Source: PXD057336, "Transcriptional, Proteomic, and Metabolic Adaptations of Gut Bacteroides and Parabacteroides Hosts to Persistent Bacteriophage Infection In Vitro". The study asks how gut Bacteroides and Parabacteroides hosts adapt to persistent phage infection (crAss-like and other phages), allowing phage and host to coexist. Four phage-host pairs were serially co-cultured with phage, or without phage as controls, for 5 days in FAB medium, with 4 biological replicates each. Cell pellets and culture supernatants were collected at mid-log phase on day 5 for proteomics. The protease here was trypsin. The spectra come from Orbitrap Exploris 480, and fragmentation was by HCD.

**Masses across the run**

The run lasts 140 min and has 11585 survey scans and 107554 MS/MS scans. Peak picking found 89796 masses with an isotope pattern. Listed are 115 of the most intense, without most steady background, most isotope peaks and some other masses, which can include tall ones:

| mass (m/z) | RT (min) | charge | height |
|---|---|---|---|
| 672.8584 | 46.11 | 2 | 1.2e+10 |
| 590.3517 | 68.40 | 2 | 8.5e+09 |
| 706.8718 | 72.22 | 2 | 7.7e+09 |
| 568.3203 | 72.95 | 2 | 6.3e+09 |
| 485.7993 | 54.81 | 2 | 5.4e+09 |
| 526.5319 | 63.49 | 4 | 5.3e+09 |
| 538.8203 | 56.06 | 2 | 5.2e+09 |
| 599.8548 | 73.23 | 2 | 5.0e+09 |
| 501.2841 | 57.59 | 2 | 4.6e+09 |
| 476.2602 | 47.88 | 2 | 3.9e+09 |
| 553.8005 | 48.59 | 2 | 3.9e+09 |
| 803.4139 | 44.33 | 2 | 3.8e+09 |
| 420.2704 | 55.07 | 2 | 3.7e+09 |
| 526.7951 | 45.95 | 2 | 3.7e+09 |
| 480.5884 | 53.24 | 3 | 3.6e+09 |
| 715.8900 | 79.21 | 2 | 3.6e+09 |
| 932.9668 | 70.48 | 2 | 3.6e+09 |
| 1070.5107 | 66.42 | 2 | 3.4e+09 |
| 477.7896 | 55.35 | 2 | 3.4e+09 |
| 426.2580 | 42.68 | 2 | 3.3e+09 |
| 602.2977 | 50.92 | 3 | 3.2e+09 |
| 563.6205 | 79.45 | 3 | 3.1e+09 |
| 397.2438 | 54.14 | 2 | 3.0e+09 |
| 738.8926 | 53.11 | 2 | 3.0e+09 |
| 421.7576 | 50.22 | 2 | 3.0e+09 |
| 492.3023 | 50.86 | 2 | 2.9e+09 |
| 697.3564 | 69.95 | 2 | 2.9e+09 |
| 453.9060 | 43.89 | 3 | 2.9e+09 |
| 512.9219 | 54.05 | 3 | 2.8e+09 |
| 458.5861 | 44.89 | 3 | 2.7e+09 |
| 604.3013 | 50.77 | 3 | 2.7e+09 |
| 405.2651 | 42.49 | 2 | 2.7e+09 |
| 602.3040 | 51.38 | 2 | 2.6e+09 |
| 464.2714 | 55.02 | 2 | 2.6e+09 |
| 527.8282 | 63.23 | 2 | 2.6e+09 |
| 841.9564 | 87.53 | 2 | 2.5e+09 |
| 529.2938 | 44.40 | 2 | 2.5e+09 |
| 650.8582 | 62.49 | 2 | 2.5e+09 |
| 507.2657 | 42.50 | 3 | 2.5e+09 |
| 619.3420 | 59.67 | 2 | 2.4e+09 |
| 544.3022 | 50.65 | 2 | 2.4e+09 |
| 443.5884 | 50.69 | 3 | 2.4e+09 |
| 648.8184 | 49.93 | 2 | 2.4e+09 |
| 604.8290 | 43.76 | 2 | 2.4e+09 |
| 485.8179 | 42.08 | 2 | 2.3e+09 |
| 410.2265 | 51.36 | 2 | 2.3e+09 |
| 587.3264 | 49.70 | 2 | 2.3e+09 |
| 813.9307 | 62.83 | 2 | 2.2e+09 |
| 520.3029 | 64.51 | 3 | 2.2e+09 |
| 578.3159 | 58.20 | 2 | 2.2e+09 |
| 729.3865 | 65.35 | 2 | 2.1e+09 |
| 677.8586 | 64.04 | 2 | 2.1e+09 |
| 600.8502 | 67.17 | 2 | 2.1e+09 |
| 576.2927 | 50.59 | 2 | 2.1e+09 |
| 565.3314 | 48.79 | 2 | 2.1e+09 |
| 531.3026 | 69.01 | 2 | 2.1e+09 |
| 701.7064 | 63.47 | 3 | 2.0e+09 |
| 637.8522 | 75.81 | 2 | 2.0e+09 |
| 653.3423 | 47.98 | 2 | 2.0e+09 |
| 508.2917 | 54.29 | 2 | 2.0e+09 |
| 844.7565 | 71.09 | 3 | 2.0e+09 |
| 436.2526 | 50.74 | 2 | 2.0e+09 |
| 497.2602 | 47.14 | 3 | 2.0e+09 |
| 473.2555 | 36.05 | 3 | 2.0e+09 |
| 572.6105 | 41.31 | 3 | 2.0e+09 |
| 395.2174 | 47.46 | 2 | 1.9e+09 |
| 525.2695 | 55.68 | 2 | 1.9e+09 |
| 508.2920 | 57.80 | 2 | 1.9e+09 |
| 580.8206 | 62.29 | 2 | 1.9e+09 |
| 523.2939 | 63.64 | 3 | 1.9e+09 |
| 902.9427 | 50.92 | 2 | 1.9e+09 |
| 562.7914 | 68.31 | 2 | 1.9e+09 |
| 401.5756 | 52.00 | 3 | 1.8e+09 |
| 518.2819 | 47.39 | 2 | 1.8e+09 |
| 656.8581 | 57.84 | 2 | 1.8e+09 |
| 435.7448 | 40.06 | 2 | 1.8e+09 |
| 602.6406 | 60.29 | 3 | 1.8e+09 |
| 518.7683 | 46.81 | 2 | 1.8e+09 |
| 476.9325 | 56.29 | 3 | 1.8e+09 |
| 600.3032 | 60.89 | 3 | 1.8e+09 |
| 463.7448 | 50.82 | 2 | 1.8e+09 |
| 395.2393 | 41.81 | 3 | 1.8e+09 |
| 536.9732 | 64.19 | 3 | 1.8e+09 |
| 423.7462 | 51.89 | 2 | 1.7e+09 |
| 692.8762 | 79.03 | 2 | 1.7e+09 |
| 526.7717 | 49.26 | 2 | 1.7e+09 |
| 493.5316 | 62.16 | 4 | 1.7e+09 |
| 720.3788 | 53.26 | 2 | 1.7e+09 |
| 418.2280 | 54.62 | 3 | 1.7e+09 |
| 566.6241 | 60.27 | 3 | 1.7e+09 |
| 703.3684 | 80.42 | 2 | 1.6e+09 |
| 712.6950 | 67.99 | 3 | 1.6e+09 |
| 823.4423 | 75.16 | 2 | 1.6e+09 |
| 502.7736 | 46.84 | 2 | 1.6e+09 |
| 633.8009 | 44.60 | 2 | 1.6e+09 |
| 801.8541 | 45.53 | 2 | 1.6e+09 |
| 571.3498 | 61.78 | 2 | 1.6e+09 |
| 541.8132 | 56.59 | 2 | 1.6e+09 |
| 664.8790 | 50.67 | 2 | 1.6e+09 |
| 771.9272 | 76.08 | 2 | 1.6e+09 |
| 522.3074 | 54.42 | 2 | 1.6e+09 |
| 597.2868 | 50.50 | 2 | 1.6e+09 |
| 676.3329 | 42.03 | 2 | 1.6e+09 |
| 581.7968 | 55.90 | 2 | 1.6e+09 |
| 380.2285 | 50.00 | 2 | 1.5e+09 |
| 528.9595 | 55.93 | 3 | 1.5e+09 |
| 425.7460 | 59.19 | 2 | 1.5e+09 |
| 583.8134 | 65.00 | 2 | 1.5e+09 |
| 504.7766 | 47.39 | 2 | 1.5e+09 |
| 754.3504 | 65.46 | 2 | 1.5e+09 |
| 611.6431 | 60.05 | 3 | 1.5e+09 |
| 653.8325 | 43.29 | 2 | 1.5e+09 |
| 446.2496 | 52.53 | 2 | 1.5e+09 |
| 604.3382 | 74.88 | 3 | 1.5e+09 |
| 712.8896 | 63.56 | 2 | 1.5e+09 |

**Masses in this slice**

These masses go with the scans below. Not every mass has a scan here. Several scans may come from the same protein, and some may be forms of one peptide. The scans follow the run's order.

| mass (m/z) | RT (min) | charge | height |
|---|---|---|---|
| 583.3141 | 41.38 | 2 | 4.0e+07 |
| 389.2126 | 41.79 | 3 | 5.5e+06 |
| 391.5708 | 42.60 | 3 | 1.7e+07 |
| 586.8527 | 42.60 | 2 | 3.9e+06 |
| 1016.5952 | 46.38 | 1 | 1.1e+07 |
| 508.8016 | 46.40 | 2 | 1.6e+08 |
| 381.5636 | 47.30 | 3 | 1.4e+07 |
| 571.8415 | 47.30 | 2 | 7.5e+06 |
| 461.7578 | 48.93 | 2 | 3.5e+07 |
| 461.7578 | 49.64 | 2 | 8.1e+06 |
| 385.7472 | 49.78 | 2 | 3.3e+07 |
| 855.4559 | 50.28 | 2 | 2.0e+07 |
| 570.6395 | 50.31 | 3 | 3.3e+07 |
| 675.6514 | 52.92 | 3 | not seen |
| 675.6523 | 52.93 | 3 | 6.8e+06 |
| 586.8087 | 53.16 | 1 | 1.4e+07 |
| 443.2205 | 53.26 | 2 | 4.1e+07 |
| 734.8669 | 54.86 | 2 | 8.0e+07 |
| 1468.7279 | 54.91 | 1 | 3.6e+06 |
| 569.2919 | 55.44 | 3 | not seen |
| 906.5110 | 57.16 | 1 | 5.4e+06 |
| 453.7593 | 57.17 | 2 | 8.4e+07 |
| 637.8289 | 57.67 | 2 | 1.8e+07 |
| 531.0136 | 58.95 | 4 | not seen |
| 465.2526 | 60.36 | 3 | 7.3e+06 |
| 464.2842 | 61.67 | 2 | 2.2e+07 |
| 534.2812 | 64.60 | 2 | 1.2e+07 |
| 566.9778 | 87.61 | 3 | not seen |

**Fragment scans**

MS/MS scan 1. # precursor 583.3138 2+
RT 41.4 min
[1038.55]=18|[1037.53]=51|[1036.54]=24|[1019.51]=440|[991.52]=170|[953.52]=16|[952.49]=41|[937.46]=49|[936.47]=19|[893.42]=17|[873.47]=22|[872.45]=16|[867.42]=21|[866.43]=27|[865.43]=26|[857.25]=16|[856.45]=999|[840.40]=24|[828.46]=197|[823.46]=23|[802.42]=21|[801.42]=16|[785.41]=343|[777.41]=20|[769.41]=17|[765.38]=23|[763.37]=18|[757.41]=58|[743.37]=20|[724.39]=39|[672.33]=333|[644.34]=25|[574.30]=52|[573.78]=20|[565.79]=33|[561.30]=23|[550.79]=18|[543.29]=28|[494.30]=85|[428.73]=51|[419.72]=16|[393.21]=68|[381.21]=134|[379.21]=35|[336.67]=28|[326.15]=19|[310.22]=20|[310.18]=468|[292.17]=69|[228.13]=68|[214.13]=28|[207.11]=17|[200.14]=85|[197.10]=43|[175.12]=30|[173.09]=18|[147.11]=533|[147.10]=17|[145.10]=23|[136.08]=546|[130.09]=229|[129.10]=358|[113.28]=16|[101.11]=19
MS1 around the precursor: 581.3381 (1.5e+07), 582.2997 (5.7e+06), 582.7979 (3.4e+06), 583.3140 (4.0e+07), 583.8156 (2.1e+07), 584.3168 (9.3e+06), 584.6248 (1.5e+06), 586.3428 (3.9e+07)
Peptide call: GREVTELAYK - firm, 99%
Peak assignments:
  856.45 b(8)
  136.08 imm. Y
  147.11 y(1)
  310.18 y(2)
  1019.51 b(9)
  129.10 y(1)-H2O
  785.41 b(7)
  672.33 b(6)
  130.09 y(1)-NH3
  828.46 a(8)
  991.52 a(9)
  381.21 y(3)
  494.30 y(4)
  292.17 y(2)-H2O
  393.21 b(7)^2
  757.41 a(7)
  428.73 b(8)^2
  197.10 b(2)-NH3
  952.49 y(8)
  336.67 b(6)^2
  543.29 b(5)
  214.13 b(2)
  644.34 a(6)
  823.46 y(7)
  101.11 imm. K
  326.15 b(3)-NH3
  419.72 b(8)-H2O^2

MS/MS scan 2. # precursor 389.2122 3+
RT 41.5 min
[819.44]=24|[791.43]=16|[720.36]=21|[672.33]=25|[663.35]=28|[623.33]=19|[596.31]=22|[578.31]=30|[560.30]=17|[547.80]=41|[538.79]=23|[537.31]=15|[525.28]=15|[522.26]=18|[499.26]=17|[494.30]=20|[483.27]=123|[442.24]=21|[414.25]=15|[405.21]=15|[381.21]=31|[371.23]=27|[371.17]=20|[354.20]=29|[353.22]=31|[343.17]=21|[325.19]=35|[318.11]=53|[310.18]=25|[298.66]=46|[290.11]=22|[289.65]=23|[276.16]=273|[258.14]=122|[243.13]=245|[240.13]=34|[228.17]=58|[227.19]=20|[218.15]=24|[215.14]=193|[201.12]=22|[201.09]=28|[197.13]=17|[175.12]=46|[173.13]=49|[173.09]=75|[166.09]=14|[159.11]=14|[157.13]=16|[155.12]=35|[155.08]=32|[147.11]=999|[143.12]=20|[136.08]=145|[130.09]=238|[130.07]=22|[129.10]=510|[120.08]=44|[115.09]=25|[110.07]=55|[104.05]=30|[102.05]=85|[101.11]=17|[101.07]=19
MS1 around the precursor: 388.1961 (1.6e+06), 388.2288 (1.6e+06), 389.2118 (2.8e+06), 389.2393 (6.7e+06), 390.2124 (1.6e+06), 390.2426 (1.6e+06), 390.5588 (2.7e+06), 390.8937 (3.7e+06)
The same neutral mass as scan 1, in a different charge state and at about the same time. Shared peaks include scan 1's b(6), y(1), y(2), y(3) and y(4).
Peptide call: GREVTELAYK - firm, 99%
Peak assignments:
  147.11 y(1)
  129.10 y(1)-H2O
  130.09 y(1)-NH3
  136.08 imm. Y
  102.05 imm. E
  381.21 y(3)
  310.18 y(2)
  672.33 b(6)
  343.17 b(3)
  442.24 b(4)
  494.30 y(4)
  623.33 y(5)
  101.11 imm. K
  414.25 a(4)
  525.28 b(5)-H2O

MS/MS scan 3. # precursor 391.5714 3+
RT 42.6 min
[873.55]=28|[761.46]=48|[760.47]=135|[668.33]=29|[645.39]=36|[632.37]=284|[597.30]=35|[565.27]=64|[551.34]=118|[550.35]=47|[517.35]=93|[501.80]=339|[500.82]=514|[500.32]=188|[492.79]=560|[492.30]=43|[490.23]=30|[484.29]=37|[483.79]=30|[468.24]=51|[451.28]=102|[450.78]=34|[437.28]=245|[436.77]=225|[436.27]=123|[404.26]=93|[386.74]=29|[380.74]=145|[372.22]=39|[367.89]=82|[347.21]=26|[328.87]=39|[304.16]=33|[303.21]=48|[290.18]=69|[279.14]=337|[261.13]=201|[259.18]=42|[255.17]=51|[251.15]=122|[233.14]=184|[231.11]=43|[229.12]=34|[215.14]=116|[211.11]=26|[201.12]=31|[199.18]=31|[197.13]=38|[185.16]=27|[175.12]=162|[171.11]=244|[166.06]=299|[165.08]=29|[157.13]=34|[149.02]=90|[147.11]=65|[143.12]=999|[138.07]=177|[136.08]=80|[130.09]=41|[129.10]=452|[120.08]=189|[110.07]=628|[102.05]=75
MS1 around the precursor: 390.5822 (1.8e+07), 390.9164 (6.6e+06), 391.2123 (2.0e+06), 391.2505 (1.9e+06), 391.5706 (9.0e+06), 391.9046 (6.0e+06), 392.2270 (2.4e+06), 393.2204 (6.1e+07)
Peptide call: AVELKDLTKR - firm, 99%
Peak assignments:
  143.12 a(2)
  492.79 y(8)-H2O^2
  501.80 y(8)^2
  632.37 y(5)
  437.28 y(7)^2
  171.11 b(2)
  500.32 y(4)-NH3
  175.12 y(1)
  380.74 y(6)^2
  760.47 y(6)
  551.34 y(9)^2
  215.14 LT internal
  517.35 y(4)
  404.26 y(3)
  367.89 y(9)^3
  102.05 imm. E
  303.21 y(2)
  259.18 y(4)^2
  372.22 y(6)-NH3^2
  197.13 LT-H2O internal
  229.12 VE internal
  201.12 VE-CO internal
  873.55 y(7)
  211.11 VE-H2O internal

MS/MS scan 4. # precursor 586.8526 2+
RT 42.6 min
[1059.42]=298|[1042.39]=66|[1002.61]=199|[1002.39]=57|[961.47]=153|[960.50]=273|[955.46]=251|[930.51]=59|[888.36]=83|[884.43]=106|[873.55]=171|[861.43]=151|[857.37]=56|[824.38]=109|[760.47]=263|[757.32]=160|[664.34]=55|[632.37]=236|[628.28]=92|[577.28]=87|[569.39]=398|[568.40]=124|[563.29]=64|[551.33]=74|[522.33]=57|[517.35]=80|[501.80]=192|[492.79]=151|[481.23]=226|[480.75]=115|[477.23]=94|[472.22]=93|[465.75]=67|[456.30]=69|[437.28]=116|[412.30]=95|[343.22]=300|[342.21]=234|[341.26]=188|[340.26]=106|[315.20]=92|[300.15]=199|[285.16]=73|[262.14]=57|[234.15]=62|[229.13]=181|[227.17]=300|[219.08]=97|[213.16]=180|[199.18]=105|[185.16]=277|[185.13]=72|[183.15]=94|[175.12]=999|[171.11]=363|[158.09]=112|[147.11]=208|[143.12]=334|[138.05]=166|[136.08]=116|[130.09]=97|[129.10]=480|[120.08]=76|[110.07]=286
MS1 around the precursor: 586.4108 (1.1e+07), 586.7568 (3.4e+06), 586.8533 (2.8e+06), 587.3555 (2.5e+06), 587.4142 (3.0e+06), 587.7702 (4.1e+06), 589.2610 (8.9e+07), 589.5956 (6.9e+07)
Same neutral mass as scan 3, in a different charge state and at about the same time. Recurring here: that scan's y(1), y(4), y(5), y(6), y(7), y(7)^2, y(8)^2 and y(9)^2.
Peptide call: AVELKDLTKR - firm, 99%
Peak assignments:
  175.12 y(1)
  171.11 b(2)
  143.12 a(2)
  760.47 y(6)
  632.37 y(5)
  300.15 b(3)
  501.80 y(8)^2
  873.55 y(7)
  492.79 y(8)-H2O^2
  437.28 y(7)^2
  158.09 y(1)-NH3
  517.35 y(4)
  551.33 y(9)^2
Looks chimeric with: IGNMEC[+57.0215]AYSK (2+, m/z 586.76): y(1) 147.11, y(2) 234.15, b(3) 285.16, y(5) 628.28, y(6) 757.32, y(7) 888.36, y(9) 1059.42

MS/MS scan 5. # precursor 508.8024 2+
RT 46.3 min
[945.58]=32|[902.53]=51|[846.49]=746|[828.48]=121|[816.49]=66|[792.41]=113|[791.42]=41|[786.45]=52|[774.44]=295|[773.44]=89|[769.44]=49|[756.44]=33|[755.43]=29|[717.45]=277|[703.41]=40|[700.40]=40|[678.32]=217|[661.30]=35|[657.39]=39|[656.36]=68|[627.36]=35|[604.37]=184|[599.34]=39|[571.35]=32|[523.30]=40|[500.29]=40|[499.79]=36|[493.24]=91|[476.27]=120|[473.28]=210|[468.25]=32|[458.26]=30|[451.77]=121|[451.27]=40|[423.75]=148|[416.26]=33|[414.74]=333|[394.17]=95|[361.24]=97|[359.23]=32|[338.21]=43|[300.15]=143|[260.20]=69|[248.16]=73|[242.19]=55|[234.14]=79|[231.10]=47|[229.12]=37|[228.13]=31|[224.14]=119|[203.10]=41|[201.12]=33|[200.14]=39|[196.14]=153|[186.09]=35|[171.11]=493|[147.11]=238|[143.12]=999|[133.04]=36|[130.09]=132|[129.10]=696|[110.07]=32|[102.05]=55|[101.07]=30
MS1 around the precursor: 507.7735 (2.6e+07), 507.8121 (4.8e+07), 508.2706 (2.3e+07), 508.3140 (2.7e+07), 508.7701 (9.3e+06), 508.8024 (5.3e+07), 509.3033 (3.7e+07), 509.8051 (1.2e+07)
Relative to scan 4, this peptide measures about 156.10 Da lighter. Shared peaks include that scan's b(2) and b(3). Shifted by that mass, divided by the ion's charge: that scan's y(4) to 361.24 (y(3) here), y(5) to 476.27 (y(4) here), y(6) to 604.37 (y(5) here), y(7) to 717.45 (y(6) here), y(7)^2 to 359.23 (y(6)^2 here).
Peptide call: AVELKDLTK - firm, 99%
Peak assignments:
  143.12 a(2)
  846.49 y(7)
  129.10 y(1)-H2O
  171.11 b(2)
  414.74 y(7)-H2O^2
  717.45 y(6)
  147.11 y(1)
  473.28 y(8)^2
  604.37 y(5)
  423.75 y(7)^2
  300.15 b(3)
  130.09 y(1)-NH3
  828.48 y(7)-H2O
  476.27 y(4)
  361.24 y(3)
  248.16 y(2)
  656.36 b(6)
  102.05 imm. E
  242.19 LK internal
  769.44 b(7)
  500.29 prec-NH3^2
  229.12 VE internal
  201.12 VE-CO internal
  359.23 y(6)^2
  458.26 y(4)-H2O

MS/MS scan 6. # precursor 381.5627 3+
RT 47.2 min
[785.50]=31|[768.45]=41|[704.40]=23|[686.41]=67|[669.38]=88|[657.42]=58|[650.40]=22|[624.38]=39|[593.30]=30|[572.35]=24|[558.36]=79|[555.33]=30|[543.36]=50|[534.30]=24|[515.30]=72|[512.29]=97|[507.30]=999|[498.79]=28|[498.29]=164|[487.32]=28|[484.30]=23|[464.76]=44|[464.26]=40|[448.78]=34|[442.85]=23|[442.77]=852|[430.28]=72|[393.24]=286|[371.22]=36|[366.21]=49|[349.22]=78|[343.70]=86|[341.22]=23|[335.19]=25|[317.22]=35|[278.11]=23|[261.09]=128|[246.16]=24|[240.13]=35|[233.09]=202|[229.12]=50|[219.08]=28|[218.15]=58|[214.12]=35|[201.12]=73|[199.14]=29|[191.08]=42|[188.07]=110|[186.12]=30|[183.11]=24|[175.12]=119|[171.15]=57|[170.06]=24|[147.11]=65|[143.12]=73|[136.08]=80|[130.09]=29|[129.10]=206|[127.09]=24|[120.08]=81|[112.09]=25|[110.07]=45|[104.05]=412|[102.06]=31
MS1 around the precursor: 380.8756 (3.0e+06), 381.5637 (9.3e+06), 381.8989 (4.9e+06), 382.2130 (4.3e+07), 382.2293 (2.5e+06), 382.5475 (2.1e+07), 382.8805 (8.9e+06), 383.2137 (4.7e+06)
Peptide call: IDEKVAGIVAK - good, 90%
Peak assignments:
  129.10 y(1)-H2O
  558.36 y(6)
  201.12 a(2)
  515.30 y(10)^2
  147.11 y(1)
  218.15 y(2)
  657.42 y(7)
  229.12 b(2)
  317.22 y(3)
  448.78 y(9)-H2O^2
  102.06 imm. E
  130.09 y(1)-NH3
  498.79 b(10)^2
  487.32 y(5)

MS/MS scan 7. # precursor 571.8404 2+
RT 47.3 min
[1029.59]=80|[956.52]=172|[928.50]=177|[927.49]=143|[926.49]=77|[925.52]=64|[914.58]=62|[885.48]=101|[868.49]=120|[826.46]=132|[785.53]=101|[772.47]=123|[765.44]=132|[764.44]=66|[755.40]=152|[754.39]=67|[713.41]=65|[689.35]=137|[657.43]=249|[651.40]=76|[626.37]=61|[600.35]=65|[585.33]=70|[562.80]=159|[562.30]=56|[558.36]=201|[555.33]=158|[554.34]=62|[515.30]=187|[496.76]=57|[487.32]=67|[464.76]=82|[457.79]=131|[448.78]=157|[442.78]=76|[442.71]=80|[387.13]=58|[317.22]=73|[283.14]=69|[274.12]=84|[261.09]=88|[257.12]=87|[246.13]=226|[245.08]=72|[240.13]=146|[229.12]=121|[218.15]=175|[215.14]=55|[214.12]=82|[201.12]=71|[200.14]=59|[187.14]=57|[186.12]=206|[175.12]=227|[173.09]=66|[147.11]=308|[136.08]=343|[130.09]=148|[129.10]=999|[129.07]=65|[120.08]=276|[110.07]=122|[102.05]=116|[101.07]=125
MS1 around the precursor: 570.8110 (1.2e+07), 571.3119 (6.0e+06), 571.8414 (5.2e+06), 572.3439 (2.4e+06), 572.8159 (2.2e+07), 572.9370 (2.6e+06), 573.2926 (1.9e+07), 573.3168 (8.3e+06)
The same neutral mass as scan 6, in a different charge state and at about the same time. Recurring here: scan 6's b(2), y(1), y(2), y(3), y(5), y(6), y(7) and y(10)^2.
Peptide call: IDEKVAGIVAK - firm, 99%
Peak assignments:
  129.10 y(1)-H2O
  147.11 y(1)
  657.43 y(7)
  558.36 y(6)
  515.30 y(10)^2
  218.15 y(2)
  448.78 y(9)-H2O^2
  130.09 y(1)-NH3
  457.79 y(9)^2
  229.12 b(2)
  102.05 imm. E
  785.53 y(8)
  1029.59 y(10)
  317.22 y(3)
  201.12 a(2)
  585.33 b(5)
  487.32 y(5)
  200.14 y(2)-H2O

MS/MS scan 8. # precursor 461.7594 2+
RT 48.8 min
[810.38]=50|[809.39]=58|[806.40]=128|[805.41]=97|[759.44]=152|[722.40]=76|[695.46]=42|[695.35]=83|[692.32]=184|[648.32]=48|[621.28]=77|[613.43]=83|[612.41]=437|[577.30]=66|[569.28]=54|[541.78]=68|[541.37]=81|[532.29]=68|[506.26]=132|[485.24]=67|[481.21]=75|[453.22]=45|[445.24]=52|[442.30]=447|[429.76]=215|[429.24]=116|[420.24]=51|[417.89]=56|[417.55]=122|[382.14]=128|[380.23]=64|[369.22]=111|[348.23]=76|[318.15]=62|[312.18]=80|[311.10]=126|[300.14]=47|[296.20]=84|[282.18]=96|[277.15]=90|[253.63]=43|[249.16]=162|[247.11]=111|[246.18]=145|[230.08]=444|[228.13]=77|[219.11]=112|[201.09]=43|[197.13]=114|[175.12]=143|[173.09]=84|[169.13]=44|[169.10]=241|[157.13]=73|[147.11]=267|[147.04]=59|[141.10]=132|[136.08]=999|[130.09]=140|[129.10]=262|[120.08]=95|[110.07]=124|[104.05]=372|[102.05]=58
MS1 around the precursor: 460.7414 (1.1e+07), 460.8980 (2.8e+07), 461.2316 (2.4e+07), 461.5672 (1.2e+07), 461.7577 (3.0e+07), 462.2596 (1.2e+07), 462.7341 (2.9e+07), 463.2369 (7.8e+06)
Peptide call: YM[+15.9949]AVPVVK - good, 90%
Peak assignments:
  136.08 imm. Y
  442.30 y(4)
  612.41 y(6)
  104.05 imm. M
  147.11 y(1)
  129.10 y(1)-H2O
  429.76 prec-CH4SO^2
  759.44 y(7)
  246.18 y(2)
  130.09 y(1)-NH3
  382.14 b(3)
  311.10 b(2)
  197.13 VP internal
  247.11 b(2)-CH4SO
  296.20 VPV internal
  541.37 y(5)
  481.21 b(4)
  380.23 y(7)^2
  318.15 M[+15.9949]AV internal
  169.13 VP-CO internal
Looks chimeric with: MPALYIADGHHR (3+, m/z 460.90): y(1) 175.12, b(3) 300.14, y(2) 312.18, y(4) 506.26, y(5) 621.28, y(6) 692.32, y(7) 805.41

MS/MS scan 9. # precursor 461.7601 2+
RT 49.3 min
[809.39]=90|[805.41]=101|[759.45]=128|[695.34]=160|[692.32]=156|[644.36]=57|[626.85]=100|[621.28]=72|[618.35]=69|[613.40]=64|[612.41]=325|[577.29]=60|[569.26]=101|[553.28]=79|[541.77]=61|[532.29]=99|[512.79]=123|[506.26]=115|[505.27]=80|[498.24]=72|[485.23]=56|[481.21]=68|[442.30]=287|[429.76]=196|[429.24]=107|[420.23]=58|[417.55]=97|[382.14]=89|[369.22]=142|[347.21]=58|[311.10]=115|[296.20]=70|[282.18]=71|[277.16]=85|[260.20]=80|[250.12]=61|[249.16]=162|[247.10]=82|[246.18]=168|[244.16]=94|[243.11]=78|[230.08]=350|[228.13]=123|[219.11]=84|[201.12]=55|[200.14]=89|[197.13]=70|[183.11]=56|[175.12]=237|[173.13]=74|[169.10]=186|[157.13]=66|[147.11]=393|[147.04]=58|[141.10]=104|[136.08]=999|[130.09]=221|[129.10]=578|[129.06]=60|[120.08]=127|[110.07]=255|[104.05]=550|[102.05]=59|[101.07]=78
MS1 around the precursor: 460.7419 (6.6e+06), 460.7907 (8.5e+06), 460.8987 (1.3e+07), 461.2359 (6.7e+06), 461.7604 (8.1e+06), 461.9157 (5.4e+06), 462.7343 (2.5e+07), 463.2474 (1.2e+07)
Same precursor as scan 8 and at about the same time. Recurring here: that scan's b(2), b(3), b(4), y(1), y(2), y(4), y(6) and y(7).
Peptide call: YM[+15.9949]AVPVVK - good, 90%
Peak assignments:
  136.08 imm. Y
  129.10 y(1)-H2O
  104.05 imm. M
  147.11 y(1)
  612.41 y(6)
  442.30 y(4)
  130.09 y(1)-NH3
  429.76 prec-CH4SO^2
  246.18 y(2)
  759.45 y(7)
  311.10 b(2)
  382.14 b(3)
  247.10 b(2)-CH4SO
  296.20 VPV internal
  481.21 b(4)
Looks chimeric with: MPALYIADGHHR (3+, m/z 460.90): y(1) 175.12, y(4) 506.26, y(5) 621.28, y(6) 692.32, y(7) 805.41

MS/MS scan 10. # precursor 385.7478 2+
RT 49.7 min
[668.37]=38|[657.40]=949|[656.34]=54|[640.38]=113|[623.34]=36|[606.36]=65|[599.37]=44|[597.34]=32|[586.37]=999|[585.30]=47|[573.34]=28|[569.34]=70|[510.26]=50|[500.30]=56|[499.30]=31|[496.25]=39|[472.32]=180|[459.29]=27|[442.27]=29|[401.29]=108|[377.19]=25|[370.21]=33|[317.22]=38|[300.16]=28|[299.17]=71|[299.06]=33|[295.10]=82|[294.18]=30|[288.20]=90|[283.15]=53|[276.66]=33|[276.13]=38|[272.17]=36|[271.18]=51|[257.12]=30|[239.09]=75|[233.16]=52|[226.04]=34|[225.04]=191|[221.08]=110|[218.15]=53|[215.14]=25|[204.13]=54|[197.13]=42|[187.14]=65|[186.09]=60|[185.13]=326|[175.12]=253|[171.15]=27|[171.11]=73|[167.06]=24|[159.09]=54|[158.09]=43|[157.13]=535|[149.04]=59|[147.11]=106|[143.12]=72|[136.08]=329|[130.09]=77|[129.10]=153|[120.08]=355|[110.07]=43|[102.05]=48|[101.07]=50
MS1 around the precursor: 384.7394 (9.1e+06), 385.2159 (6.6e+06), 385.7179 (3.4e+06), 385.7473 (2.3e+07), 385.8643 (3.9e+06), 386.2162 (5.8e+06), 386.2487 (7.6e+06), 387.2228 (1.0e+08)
Peptide call: IANALLR - firm, 98%
Peak assignments:
  586.37 y(5)
  657.40 y(6)
  157.13 a(2)
  185.13 b(2)
  175.12 y(1)
  472.32 y(4)
  640.38 y(6)-NH3
  401.29 y(3)
  288.20 y(2)
  299.17 b(3)
  569.34 y(5)-NH3
  186.09 AN internal
  271.18 a(3)
  158.09 y(1)-NH3
  370.21 b(4)
  257.12 ANA internal

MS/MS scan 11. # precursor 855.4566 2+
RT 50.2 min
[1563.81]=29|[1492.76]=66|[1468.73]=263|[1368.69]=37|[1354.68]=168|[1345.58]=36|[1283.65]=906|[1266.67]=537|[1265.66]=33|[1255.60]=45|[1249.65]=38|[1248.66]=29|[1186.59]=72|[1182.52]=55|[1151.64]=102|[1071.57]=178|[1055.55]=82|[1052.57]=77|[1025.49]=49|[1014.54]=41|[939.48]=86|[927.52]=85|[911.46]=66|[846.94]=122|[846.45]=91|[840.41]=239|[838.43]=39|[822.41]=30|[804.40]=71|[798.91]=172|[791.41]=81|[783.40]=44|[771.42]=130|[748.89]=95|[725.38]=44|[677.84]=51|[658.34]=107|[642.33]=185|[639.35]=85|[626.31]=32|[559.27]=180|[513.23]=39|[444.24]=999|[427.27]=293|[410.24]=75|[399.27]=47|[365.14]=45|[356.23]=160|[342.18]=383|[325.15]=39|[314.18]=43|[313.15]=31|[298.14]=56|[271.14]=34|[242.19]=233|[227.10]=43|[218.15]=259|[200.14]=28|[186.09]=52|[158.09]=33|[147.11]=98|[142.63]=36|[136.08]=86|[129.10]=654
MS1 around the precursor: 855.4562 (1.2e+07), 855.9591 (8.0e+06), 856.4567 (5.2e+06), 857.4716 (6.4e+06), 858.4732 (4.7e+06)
Peptide call: LKNAPDGSGVIVDPEAK - firm, 99%
Peak assignments:
  444.24 y(4)
  1283.65 y(13)
  129.10 y(1)-H2O
  1266.67 b(13)
  427.27 b(4)
  1468.73 y(15)
  218.15 y(2)
  242.19 b(2)
  642.33 y(13)^2
  559.27 y(5)
  1071.57 y(11)
  798.91 y(16)^2
  1354.68 y(14)
  356.23 b(3)
  771.42 y(7)
  846.94 prec-NH3^2
  658.34 y(6)
  1151.64 b(12)
  147.11 y(1)
  846.45 prec-H2O^2
  939.48 b(10)
  639.35 b(6)
  927.52 y(9)
  1052.57 b(11)
  410.24 b(4)-NH3
  1186.59 y(12)
  1492.76 b(15)
  298.14 PEA internal
  186.09 NA internal
  677.84 y(14)^2
  399.27 a(4)
  783.40 b(8)
  227.10 PE internal
  314.18 KNA internal
  1014.54 y(10)
  513.23 PDGSGV internal
  1249.65 b(13)-NH3
  158.09 NA-CO internal
  822.41 b(9)-H2O
  1248.66 b(13)-H2O
  200.14 y(2)-H2O

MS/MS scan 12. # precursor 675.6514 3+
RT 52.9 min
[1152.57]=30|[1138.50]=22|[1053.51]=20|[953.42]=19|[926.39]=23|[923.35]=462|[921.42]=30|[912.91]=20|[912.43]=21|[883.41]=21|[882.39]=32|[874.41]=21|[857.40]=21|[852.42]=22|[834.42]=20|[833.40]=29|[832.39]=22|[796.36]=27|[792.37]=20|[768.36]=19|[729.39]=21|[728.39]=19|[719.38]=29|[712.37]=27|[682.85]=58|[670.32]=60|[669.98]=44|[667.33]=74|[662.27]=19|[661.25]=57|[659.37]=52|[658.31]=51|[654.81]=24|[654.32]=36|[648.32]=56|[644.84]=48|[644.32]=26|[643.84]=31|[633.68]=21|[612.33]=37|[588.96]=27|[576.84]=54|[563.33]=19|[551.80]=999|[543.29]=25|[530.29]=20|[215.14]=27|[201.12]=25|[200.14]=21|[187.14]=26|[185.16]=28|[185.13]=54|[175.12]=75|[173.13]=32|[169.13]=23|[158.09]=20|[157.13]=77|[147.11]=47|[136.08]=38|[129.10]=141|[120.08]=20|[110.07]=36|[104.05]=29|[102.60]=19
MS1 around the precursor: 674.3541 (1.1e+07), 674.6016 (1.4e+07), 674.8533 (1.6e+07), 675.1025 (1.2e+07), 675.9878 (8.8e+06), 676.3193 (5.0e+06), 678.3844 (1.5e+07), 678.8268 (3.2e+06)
Peptide call: MEREDFDIRDNQLTSR - good, 90%
Peak assignments:
  551.80 y(9)^2
  923.35 b(7)
  175.12 y(1)
  670.32 prec-NH3^3 isotope
  682.85 y(11)^2
  669.98 prec-NH3^3
  104.05 imm. M
  833.40 y(7)
  796.36 y(13)-NH3^2
  215.14 LT internal
  588.96 y(14)^3
  187.14 LT-CO internal
  543.29 y(9)-NH3^2
  874.41 y(14)-NH3^2
  158.09 y(1)-NH3
  120.08 imm. F

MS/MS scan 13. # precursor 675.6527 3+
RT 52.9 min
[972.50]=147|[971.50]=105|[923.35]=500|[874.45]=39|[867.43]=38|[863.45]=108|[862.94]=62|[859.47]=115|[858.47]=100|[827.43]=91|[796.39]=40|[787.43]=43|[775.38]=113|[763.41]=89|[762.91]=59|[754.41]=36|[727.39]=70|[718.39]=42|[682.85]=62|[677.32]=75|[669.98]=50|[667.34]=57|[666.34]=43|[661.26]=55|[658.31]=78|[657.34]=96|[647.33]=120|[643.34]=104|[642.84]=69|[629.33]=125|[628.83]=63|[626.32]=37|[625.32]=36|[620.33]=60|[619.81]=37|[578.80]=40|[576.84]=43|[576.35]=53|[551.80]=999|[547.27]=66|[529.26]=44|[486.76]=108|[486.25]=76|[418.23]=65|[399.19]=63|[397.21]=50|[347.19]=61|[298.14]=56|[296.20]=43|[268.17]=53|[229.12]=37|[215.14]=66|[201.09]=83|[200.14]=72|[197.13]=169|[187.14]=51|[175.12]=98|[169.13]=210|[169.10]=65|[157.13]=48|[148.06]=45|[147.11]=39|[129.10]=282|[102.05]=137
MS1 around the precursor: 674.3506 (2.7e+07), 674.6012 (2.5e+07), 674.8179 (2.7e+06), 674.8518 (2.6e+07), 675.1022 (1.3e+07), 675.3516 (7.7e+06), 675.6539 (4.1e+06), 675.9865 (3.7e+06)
Same precursor as scan 12 and at about the same time. The peaks in common include scan 12's b(7), y(1), y(9)^2 and y(11)^2.
Peptide call: MEREDFDIRDNQLTSR - good, 90%
Peak assignments:
  551.80 y(9)^2
  923.35 b(7)
  102.05 imm. E
  971.50 y(8)-H2O
  175.12 y(1)
  486.25 y(8)-H2O^2
  682.85 y(11)^2
  661.26 b(5)
  669.98 prec-NH3^3
  718.39 y(6)

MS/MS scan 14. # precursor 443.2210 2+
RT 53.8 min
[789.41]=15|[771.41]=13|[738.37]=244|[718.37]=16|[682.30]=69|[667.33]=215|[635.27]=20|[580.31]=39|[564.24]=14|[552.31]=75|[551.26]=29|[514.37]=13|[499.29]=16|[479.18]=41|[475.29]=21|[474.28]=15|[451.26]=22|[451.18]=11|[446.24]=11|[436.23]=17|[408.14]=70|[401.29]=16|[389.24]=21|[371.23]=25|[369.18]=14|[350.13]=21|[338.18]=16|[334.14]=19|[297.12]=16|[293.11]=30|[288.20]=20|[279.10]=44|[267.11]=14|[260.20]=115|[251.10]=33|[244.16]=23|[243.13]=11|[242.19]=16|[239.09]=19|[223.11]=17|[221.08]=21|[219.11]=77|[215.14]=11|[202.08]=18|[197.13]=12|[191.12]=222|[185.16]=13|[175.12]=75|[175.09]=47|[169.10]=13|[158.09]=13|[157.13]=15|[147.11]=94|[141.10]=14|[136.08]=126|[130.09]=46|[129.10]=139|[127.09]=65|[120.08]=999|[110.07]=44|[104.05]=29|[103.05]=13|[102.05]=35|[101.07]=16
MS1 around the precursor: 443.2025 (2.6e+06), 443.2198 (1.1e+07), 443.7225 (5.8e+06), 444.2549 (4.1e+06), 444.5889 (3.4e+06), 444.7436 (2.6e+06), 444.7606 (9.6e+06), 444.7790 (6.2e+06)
Peptide call: FADYELK - firm, 99%
Peak assignments:
  120.08 imm. F
  738.37 y(6)
  191.12 a(2)
  667.33 y(5)
  129.10 y(1)-H2O
  136.08 imm. Y
  260.20 y(2)
  147.11 y(1)
  219.11 b(2)
  552.31 y(4)
  408.14 DYE internal
  130.09 y(1)-NH3
  279.10 DY internal
  479.18 ADYE internal
  102.05 imm. E
  251.10 DY-CO internal
  293.11 YE internal
  371.23 y(3)-H2O
  350.13 ADY internal
  389.24 y(3)
  334.14 b(3)
  242.19 y(2)-H2O
  215.14 EL-CO internal
  243.13 EL internal

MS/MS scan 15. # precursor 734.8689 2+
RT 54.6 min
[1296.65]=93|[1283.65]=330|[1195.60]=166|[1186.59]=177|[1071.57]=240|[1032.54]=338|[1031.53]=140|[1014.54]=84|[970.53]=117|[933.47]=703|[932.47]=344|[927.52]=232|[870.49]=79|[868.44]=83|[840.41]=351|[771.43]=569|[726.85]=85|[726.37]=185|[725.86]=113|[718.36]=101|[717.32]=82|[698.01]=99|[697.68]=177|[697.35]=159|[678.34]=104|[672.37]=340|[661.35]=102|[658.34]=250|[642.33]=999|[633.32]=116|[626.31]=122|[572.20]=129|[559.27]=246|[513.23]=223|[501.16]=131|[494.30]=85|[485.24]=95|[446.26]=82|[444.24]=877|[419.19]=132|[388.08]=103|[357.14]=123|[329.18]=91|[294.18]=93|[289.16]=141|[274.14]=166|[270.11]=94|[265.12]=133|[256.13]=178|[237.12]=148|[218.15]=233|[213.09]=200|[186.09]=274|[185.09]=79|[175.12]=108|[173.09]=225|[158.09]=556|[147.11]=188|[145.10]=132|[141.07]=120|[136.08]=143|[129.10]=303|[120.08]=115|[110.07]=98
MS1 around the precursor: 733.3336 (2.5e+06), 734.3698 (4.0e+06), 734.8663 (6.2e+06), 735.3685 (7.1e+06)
Against scan 11, the neutral mass is about 241.18 Da lighter. Recurring here: that scan's y(6), y(7), y(9), y(10), y(11), y(12), y(13) and y(13)^2. Shifted by that mass: that scan's b(4) to 186.09 (b(2) here).
Peptide call: NAPDGSGVIVDPEAK - firm, 99%
Peak assignments:
  642.33 y(13)^2
  444.24 y(4)
  771.43 y(7)
  158.09 a(2)
  1283.65 y(13)
  129.10 y(1)-H2O
  186.09 b(2)
  658.34 y(6)
  559.27 y(5)
  1071.57 y(11)
  218.15 y(2)
  927.52 y(9)
  513.23 PDGSGV internal
  213.09 PD internal
  147.11 y(1)
  726.37 prec-H2O^2 isotope
  1186.59 y(12)
  357.14 PDGS internal
  633.32 y(13)-H2O^2
  725.86 prec-H2O^2
  270.11 PDG internal
  329.18 y(3)-H2O
  1014.54 y(10)
  185.09 PD-CO internal
  870.49 y(8)

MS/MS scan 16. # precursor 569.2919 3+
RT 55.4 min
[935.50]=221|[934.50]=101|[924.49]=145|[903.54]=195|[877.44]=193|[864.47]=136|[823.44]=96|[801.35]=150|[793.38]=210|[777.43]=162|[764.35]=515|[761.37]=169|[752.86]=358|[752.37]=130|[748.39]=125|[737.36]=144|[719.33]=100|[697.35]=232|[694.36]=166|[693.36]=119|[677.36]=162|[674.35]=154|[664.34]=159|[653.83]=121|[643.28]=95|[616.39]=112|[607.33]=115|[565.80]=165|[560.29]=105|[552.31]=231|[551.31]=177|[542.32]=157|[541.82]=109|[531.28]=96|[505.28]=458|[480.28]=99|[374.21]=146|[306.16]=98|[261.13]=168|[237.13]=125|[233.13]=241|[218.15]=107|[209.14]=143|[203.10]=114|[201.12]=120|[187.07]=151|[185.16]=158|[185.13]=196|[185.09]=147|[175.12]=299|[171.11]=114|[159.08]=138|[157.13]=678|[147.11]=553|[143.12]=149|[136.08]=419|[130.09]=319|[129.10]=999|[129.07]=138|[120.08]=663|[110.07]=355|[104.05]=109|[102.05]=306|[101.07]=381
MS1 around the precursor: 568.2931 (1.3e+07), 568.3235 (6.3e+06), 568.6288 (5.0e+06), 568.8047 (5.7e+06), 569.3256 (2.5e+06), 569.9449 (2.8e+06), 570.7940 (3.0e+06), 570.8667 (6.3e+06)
Peptide call: ALQSGTSHFLGQNFAK - firm, 99%
Peak assignments:
  129.10 y(1)-H2O
  157.13 a(2)
  120.08 imm. F
  147.11 y(1)
  101.07 imm. Q
  752.86 y(14)-NH3^2
  110.07 imm. H
  130.09 y(1)-NH3
  697.35 y(13)^2
  185.13 b(2)
  761.37 y(14)^2
  565.80 y(10)-H2O^2
  777.43 y(7)
  664.34 y(6)
  924.49 y(8)
  752.37 y(14)-H2O^2
  653.83 y(12)^2
  201.12 y(2)-NH3
  607.33 y(5)
  218.15 y(2)
  531.28 y(9)^2

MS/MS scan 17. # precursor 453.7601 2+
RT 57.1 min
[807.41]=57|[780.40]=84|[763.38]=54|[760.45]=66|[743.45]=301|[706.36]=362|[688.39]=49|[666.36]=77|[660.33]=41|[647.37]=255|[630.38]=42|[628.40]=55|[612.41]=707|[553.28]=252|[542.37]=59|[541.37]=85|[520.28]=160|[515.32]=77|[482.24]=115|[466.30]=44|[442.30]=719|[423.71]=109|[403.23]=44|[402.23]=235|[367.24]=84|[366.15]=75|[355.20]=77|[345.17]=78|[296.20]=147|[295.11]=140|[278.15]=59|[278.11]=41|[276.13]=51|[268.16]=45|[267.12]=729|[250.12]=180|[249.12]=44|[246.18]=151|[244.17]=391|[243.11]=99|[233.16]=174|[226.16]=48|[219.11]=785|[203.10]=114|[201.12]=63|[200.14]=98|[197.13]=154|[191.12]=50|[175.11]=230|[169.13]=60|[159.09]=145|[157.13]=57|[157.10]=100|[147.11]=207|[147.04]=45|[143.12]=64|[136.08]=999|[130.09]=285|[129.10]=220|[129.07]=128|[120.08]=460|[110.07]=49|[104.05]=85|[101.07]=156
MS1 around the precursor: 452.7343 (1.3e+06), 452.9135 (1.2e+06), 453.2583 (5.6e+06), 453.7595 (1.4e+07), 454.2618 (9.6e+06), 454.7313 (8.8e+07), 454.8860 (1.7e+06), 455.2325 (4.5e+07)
Compared with scan 8, this peptide measures about 16.00 Da lighter. Recurring here: that scan's y(1), y(2), y(4), y(5) and y(6). Shifted by that mass: scan 8's b(2) to 295.11, b(3) to 366.15, y(7) to 743.45.
Peptide call: YMAVPVVK - firm, 99%
Peak assignments:
  136.08 imm. Y
  267.12 a(2)
  442.30 y(4)
  612.41 y(6)
  743.45 y(7)
  130.09 y(1)-NH3
  129.10 y(1)-H2O
  147.11 y(1)
  246.18 y(2)
  296.20 VPV internal
  295.11 b(2)
  541.37 y(5)
  104.05 imm. M
  367.24 AVPV internal
  366.15 b(3)
  268.16 AVP internal

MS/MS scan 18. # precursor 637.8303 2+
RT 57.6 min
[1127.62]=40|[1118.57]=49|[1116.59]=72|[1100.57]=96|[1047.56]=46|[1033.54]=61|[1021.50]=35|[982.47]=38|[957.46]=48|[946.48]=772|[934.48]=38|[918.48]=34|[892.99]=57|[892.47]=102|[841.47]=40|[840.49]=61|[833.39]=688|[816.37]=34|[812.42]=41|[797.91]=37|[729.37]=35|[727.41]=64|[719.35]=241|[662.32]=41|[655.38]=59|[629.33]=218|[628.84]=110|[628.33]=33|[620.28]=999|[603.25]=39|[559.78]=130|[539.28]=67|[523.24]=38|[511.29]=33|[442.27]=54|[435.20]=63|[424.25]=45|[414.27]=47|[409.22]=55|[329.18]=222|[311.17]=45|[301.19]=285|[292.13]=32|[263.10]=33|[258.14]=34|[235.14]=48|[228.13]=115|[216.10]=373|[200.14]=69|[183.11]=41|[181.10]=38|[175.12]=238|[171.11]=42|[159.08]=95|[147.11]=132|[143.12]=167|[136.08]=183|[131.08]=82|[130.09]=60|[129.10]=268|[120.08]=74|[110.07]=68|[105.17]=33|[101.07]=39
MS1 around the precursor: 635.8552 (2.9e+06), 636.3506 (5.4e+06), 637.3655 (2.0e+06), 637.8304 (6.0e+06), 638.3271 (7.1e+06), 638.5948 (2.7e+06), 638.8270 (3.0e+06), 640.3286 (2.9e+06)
Peptide call: SAGILNVPC[+57.0215]STR - firm, 99%
Peak assignments:
  620.28 y(5)
  946.48 y(8)
  833.39 y(7)
  216.10 b(3)
  301.19 a(4)
  719.35 y(6)
  175.12 y(1)
  329.18 b(4)
  143.12 GI-CO internal
  228.13 LN internal
  159.08 b(2)
  131.08 a(2)
  1116.59 y(10)
  200.14 LN-CO internal
  539.28 b(6)-NH3
  655.38 b(7)
  442.27 b(5)
  414.27 a(5)
  424.25 b(5)-H2O
  311.17 b(4)-H2O
  171.11 GI internal
  603.25 y(5)-NH3
  982.47 b(10)-NH3
  816.37 y(7)-NH3
Looks chimeric with: RYDINPIIDR (2+, m/z 637.85): b(3) 435.20, b(5) 662.32, y(6) 727.41, y(7) 840.49, b(9) 1100.57

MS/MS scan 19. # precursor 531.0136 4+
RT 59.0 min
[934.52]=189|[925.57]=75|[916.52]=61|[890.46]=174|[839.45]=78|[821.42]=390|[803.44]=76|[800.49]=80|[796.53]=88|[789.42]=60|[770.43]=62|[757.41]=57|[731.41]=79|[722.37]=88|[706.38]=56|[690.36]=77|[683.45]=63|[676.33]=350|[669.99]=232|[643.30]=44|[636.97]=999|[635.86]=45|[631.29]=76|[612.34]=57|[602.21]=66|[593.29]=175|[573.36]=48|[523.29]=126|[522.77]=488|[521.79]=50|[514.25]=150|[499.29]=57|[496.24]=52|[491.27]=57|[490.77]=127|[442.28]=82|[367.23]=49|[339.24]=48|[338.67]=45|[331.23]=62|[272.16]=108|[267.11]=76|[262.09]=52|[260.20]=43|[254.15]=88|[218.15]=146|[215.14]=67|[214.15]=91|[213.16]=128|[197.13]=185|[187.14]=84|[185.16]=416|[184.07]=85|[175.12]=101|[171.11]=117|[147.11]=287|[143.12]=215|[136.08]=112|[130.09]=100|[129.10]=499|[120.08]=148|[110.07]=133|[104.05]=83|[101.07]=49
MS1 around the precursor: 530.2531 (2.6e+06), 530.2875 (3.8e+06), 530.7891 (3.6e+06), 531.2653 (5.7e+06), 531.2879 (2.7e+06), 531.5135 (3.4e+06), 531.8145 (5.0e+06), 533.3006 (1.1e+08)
Peptide call: LVMGGRDLENNTMEVMRR - fair, 65%; something else - speculative, 35%
Peak assignments:
  636.97 y(16)^3
  185.16 a(2)
  669.99 y(17)^3
  593.29 y(15)^3
  213.16 b(2)
  175.12 y(1)
  104.05 imm. M
  631.29 y(10)-H2O^2

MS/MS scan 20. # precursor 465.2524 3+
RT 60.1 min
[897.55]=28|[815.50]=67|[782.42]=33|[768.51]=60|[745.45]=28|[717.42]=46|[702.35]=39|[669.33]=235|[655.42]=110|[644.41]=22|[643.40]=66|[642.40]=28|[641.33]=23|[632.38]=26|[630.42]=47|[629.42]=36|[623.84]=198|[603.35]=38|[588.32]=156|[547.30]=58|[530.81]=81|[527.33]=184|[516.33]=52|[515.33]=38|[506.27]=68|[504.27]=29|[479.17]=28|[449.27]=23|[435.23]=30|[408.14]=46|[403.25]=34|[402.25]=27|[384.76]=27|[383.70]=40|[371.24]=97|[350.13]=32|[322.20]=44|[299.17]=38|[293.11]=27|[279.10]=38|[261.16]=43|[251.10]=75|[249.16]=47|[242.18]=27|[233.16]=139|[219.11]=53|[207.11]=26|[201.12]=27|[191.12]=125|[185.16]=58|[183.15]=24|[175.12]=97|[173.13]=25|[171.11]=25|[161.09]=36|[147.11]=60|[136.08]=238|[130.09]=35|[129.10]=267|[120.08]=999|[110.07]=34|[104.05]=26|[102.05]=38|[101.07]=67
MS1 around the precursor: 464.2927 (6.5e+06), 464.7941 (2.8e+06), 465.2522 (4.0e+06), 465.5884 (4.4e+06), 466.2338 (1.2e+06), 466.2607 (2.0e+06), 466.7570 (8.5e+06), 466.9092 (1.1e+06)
Relative to scan 14, the neutral mass is about 508.31 Da heavier. Shared peaks include that scan's b(2). Shifted by that mass: scan 14's y(1) to 655.42 (y(6) here), y(2) to 768.51 (y(7) here), y(3) to 897.55 (y(8) here).
Peptide call: FADYELKGVPVR - firm, 99%
Peak assignments:
  120.08 imm. F
  136.08 imm. Y
  623.84 y(11)^2
  527.33 y(5)
  588.32 y(10)^2
  191.12 a(2)
  655.42 y(6)
  371.24 y(3)
  175.12 y(1)
  530.81 y(9)^2
  251.10 DY-CO internal
  768.51 y(7)
  219.11 b(2)
  408.14 DYE internal
  279.10 DY internal
  102.05 imm. E
  350.13 ADY internal
  897.55 y(8)
  479.17 ADYE internal
  293.11 YE internal
  384.76 y(7)^2
  242.18 LK internal
  449.27 y(8)^2

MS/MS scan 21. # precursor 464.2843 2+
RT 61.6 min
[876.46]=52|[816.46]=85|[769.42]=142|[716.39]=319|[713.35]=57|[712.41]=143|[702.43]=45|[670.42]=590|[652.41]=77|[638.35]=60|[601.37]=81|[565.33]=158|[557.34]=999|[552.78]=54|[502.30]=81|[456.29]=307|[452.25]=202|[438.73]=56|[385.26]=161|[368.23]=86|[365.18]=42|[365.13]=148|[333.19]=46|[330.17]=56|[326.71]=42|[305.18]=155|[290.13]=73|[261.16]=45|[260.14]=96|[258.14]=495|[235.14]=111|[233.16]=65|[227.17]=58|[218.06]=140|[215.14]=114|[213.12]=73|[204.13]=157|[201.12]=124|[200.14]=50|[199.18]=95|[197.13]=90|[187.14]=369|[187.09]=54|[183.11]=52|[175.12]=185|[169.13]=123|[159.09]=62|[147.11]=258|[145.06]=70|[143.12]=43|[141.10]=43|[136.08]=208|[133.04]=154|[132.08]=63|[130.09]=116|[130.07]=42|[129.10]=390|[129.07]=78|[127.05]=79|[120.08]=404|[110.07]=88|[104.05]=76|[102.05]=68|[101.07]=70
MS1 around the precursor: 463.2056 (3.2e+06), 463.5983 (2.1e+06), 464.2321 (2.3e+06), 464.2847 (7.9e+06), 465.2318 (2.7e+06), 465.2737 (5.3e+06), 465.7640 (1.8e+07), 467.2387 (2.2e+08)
Peptide call: SGLLTAPLR - firm, 99%
Peak assignments:
  557.34 y(5)
  670.42 y(6)
  258.14 b(3)
  456.29 y(4)
  175.12 y(1)
  385.26 y(3)
  368.23 y(3)-NH3
  127.05 b(2)-H2O
  652.41 y(6)-H2O
  145.06 b(2)
  326.71 y(6)-H2O^2

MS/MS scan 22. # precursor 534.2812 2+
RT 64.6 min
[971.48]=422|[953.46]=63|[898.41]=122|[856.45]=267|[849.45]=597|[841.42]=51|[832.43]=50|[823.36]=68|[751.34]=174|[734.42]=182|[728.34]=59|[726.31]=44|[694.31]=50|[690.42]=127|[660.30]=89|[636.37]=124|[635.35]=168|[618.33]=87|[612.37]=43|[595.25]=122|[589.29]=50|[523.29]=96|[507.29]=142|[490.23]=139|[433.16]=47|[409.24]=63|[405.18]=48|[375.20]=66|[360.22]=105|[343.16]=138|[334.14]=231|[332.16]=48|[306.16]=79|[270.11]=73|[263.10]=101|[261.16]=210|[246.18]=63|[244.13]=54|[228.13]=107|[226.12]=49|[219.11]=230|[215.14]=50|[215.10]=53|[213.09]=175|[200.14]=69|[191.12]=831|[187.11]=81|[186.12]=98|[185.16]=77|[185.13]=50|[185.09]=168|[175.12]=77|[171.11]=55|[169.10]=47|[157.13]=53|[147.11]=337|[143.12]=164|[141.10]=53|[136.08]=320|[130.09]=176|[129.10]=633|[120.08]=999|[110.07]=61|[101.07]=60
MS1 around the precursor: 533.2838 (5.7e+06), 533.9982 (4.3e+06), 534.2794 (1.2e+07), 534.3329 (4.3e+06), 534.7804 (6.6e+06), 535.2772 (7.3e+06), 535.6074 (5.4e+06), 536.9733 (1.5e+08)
Peptide call: AFDVQFVNK - firm, 99%
Peak assignments:
  120.08 imm. F
  191.12 a(2)
  129.10 y(1)-H2O
  849.45 y(7)
  147.11 y(1)
  334.14 b(3)
  219.11 b(2)
  261.16 y(2)
  734.42 y(6)
  130.09 y(1)-NH3
  635.35 y(5)
  507.29 y(4)
  490.23 FDVQ internal
  343.16 DVQ internal
  228.13 VQ internal
  360.22 y(3)
  263.10 FD internal
  618.33 y(5)-NH3
  187.11 DV-CO internal
  200.14 VQ-CO internal
  101.07 imm. Q
  244.13 y(2)-NH3
  215.10 DV internal
  832.43 y(7)-NH3
Looks chimeric with: GIFGVSSDMR (2+, m/z 534.76): b(2) 171.11, y(1) 175.12, y(2) 306.16, b(4) 375.20, y(5) 595.25, y(6) 694.31, y(7) 751.34, y(8) 898.41

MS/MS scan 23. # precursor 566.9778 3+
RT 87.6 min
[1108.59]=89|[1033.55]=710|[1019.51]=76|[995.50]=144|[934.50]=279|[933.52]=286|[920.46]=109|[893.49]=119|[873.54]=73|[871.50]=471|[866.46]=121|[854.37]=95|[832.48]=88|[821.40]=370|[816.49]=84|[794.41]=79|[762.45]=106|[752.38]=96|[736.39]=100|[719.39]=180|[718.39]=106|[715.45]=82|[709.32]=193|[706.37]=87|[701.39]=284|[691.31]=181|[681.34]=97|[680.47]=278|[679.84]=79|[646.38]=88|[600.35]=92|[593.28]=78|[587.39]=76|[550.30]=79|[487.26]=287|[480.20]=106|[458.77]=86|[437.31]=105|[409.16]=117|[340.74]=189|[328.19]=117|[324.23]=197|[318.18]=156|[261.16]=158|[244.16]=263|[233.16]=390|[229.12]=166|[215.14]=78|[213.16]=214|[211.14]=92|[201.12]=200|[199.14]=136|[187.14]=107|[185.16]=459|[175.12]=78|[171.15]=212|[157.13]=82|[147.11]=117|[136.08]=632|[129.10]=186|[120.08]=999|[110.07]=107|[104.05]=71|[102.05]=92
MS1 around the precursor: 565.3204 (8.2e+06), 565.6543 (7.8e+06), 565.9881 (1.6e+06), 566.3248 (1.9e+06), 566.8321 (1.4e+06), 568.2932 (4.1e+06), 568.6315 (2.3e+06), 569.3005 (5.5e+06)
Peptide call: ETGHVNAYFPLLIPK - good, 90%
Peak assignments:
  120.08 imm. F
  136.08 imm. Y
  680.47 y(6)
  244.16 y(2)
  324.23 PLL internal
  709.32 b(7)
  340.74 y(6)^2
  129.10 y(1)-H2O
  691.31 b(7)-H2O
  147.11 y(1)
  110.07 imm. H
  437.31 PLLI internal
  102.05 a(1)

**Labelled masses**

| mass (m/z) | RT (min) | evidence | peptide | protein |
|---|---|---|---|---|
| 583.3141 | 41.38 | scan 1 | GREVTELAYK | ruvB |
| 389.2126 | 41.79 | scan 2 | GREVTELAYK | ruvB |
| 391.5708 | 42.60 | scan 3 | AVELKDLTKR | proS |
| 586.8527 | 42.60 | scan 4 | AVELKDLTKR | proS |
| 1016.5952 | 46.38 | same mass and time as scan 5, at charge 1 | AVELKDLTK | proS |
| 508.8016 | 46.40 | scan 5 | AVELKDLTK | proS |
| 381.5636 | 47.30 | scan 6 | IDEKVAGIVAK | proS |
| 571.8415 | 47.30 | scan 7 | IDEKVAGIVAK | proS |
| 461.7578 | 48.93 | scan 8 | YM[+15.9949]AVPVVK | proS |
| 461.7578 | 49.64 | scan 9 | YM[+15.9949]AVPVVK | proS |
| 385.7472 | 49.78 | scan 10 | IANALLR | ruvB |
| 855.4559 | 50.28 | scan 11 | LKNAPDGSGVIVDPEAK | proS |
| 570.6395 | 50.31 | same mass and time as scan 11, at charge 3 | LKNAPDGSGVIVDPEAK | proS |
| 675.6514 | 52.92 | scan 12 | MEREDFDIRDNQLTSR | ruvB |
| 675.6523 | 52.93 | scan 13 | MEREDFDIRDNQLTSR | ruvB |
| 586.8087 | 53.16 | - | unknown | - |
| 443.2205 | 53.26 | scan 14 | FADYELK | proS |
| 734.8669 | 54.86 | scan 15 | NAPDGSGVIVDPEAK | proS |
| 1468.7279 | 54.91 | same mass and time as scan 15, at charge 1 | NAPDGSGVIVDPEAK | proS |
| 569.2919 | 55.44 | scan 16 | ALQSGTSHFLGQNFAK | proS |
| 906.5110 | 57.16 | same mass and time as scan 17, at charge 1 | YMAVPVVK | proS |
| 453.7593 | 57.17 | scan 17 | YMAVPVVK | proS |
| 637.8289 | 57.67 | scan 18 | SAGILNVPC[+57.0215]STR | ruvB |
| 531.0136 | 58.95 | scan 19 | LVMGGRDLENNTMEVMRR (uncertain) | proS, if the peptide is right |
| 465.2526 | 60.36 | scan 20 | FADYELKGVPVR | proS |
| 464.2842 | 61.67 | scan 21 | SGLLTAPLR | ruvB |
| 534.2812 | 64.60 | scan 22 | AFDVQFVNK | proS |
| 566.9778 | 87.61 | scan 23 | ETGHVNAYFPLLIPK | proS |

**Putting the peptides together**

- Scans 1, 2, 10, 12, 13, 18 and 21: 5 peptides of Holliday junction branch migration complex subunit RuvB (ruvB, A0A139LLD9, Bacteroides intestinalis). These scans cover residues 1-16, 165-173, 197-208, 223-229 and 318-327 of its 343 residues.
- Scans 3, 4, 5, 6, 7, 8, 9, 11, 14, 15, 16, 17, 20, 22 and 23: 11 peptides of Proline--tRNA ligase (proS, A0A412XRI2, Bacteroides intestinalis). These scans cover residues 2-11, 61-75, 100-116, 204-211, 238-262, 320-330 and 352-363 of its 497 residues. Scan 19 may belong here too.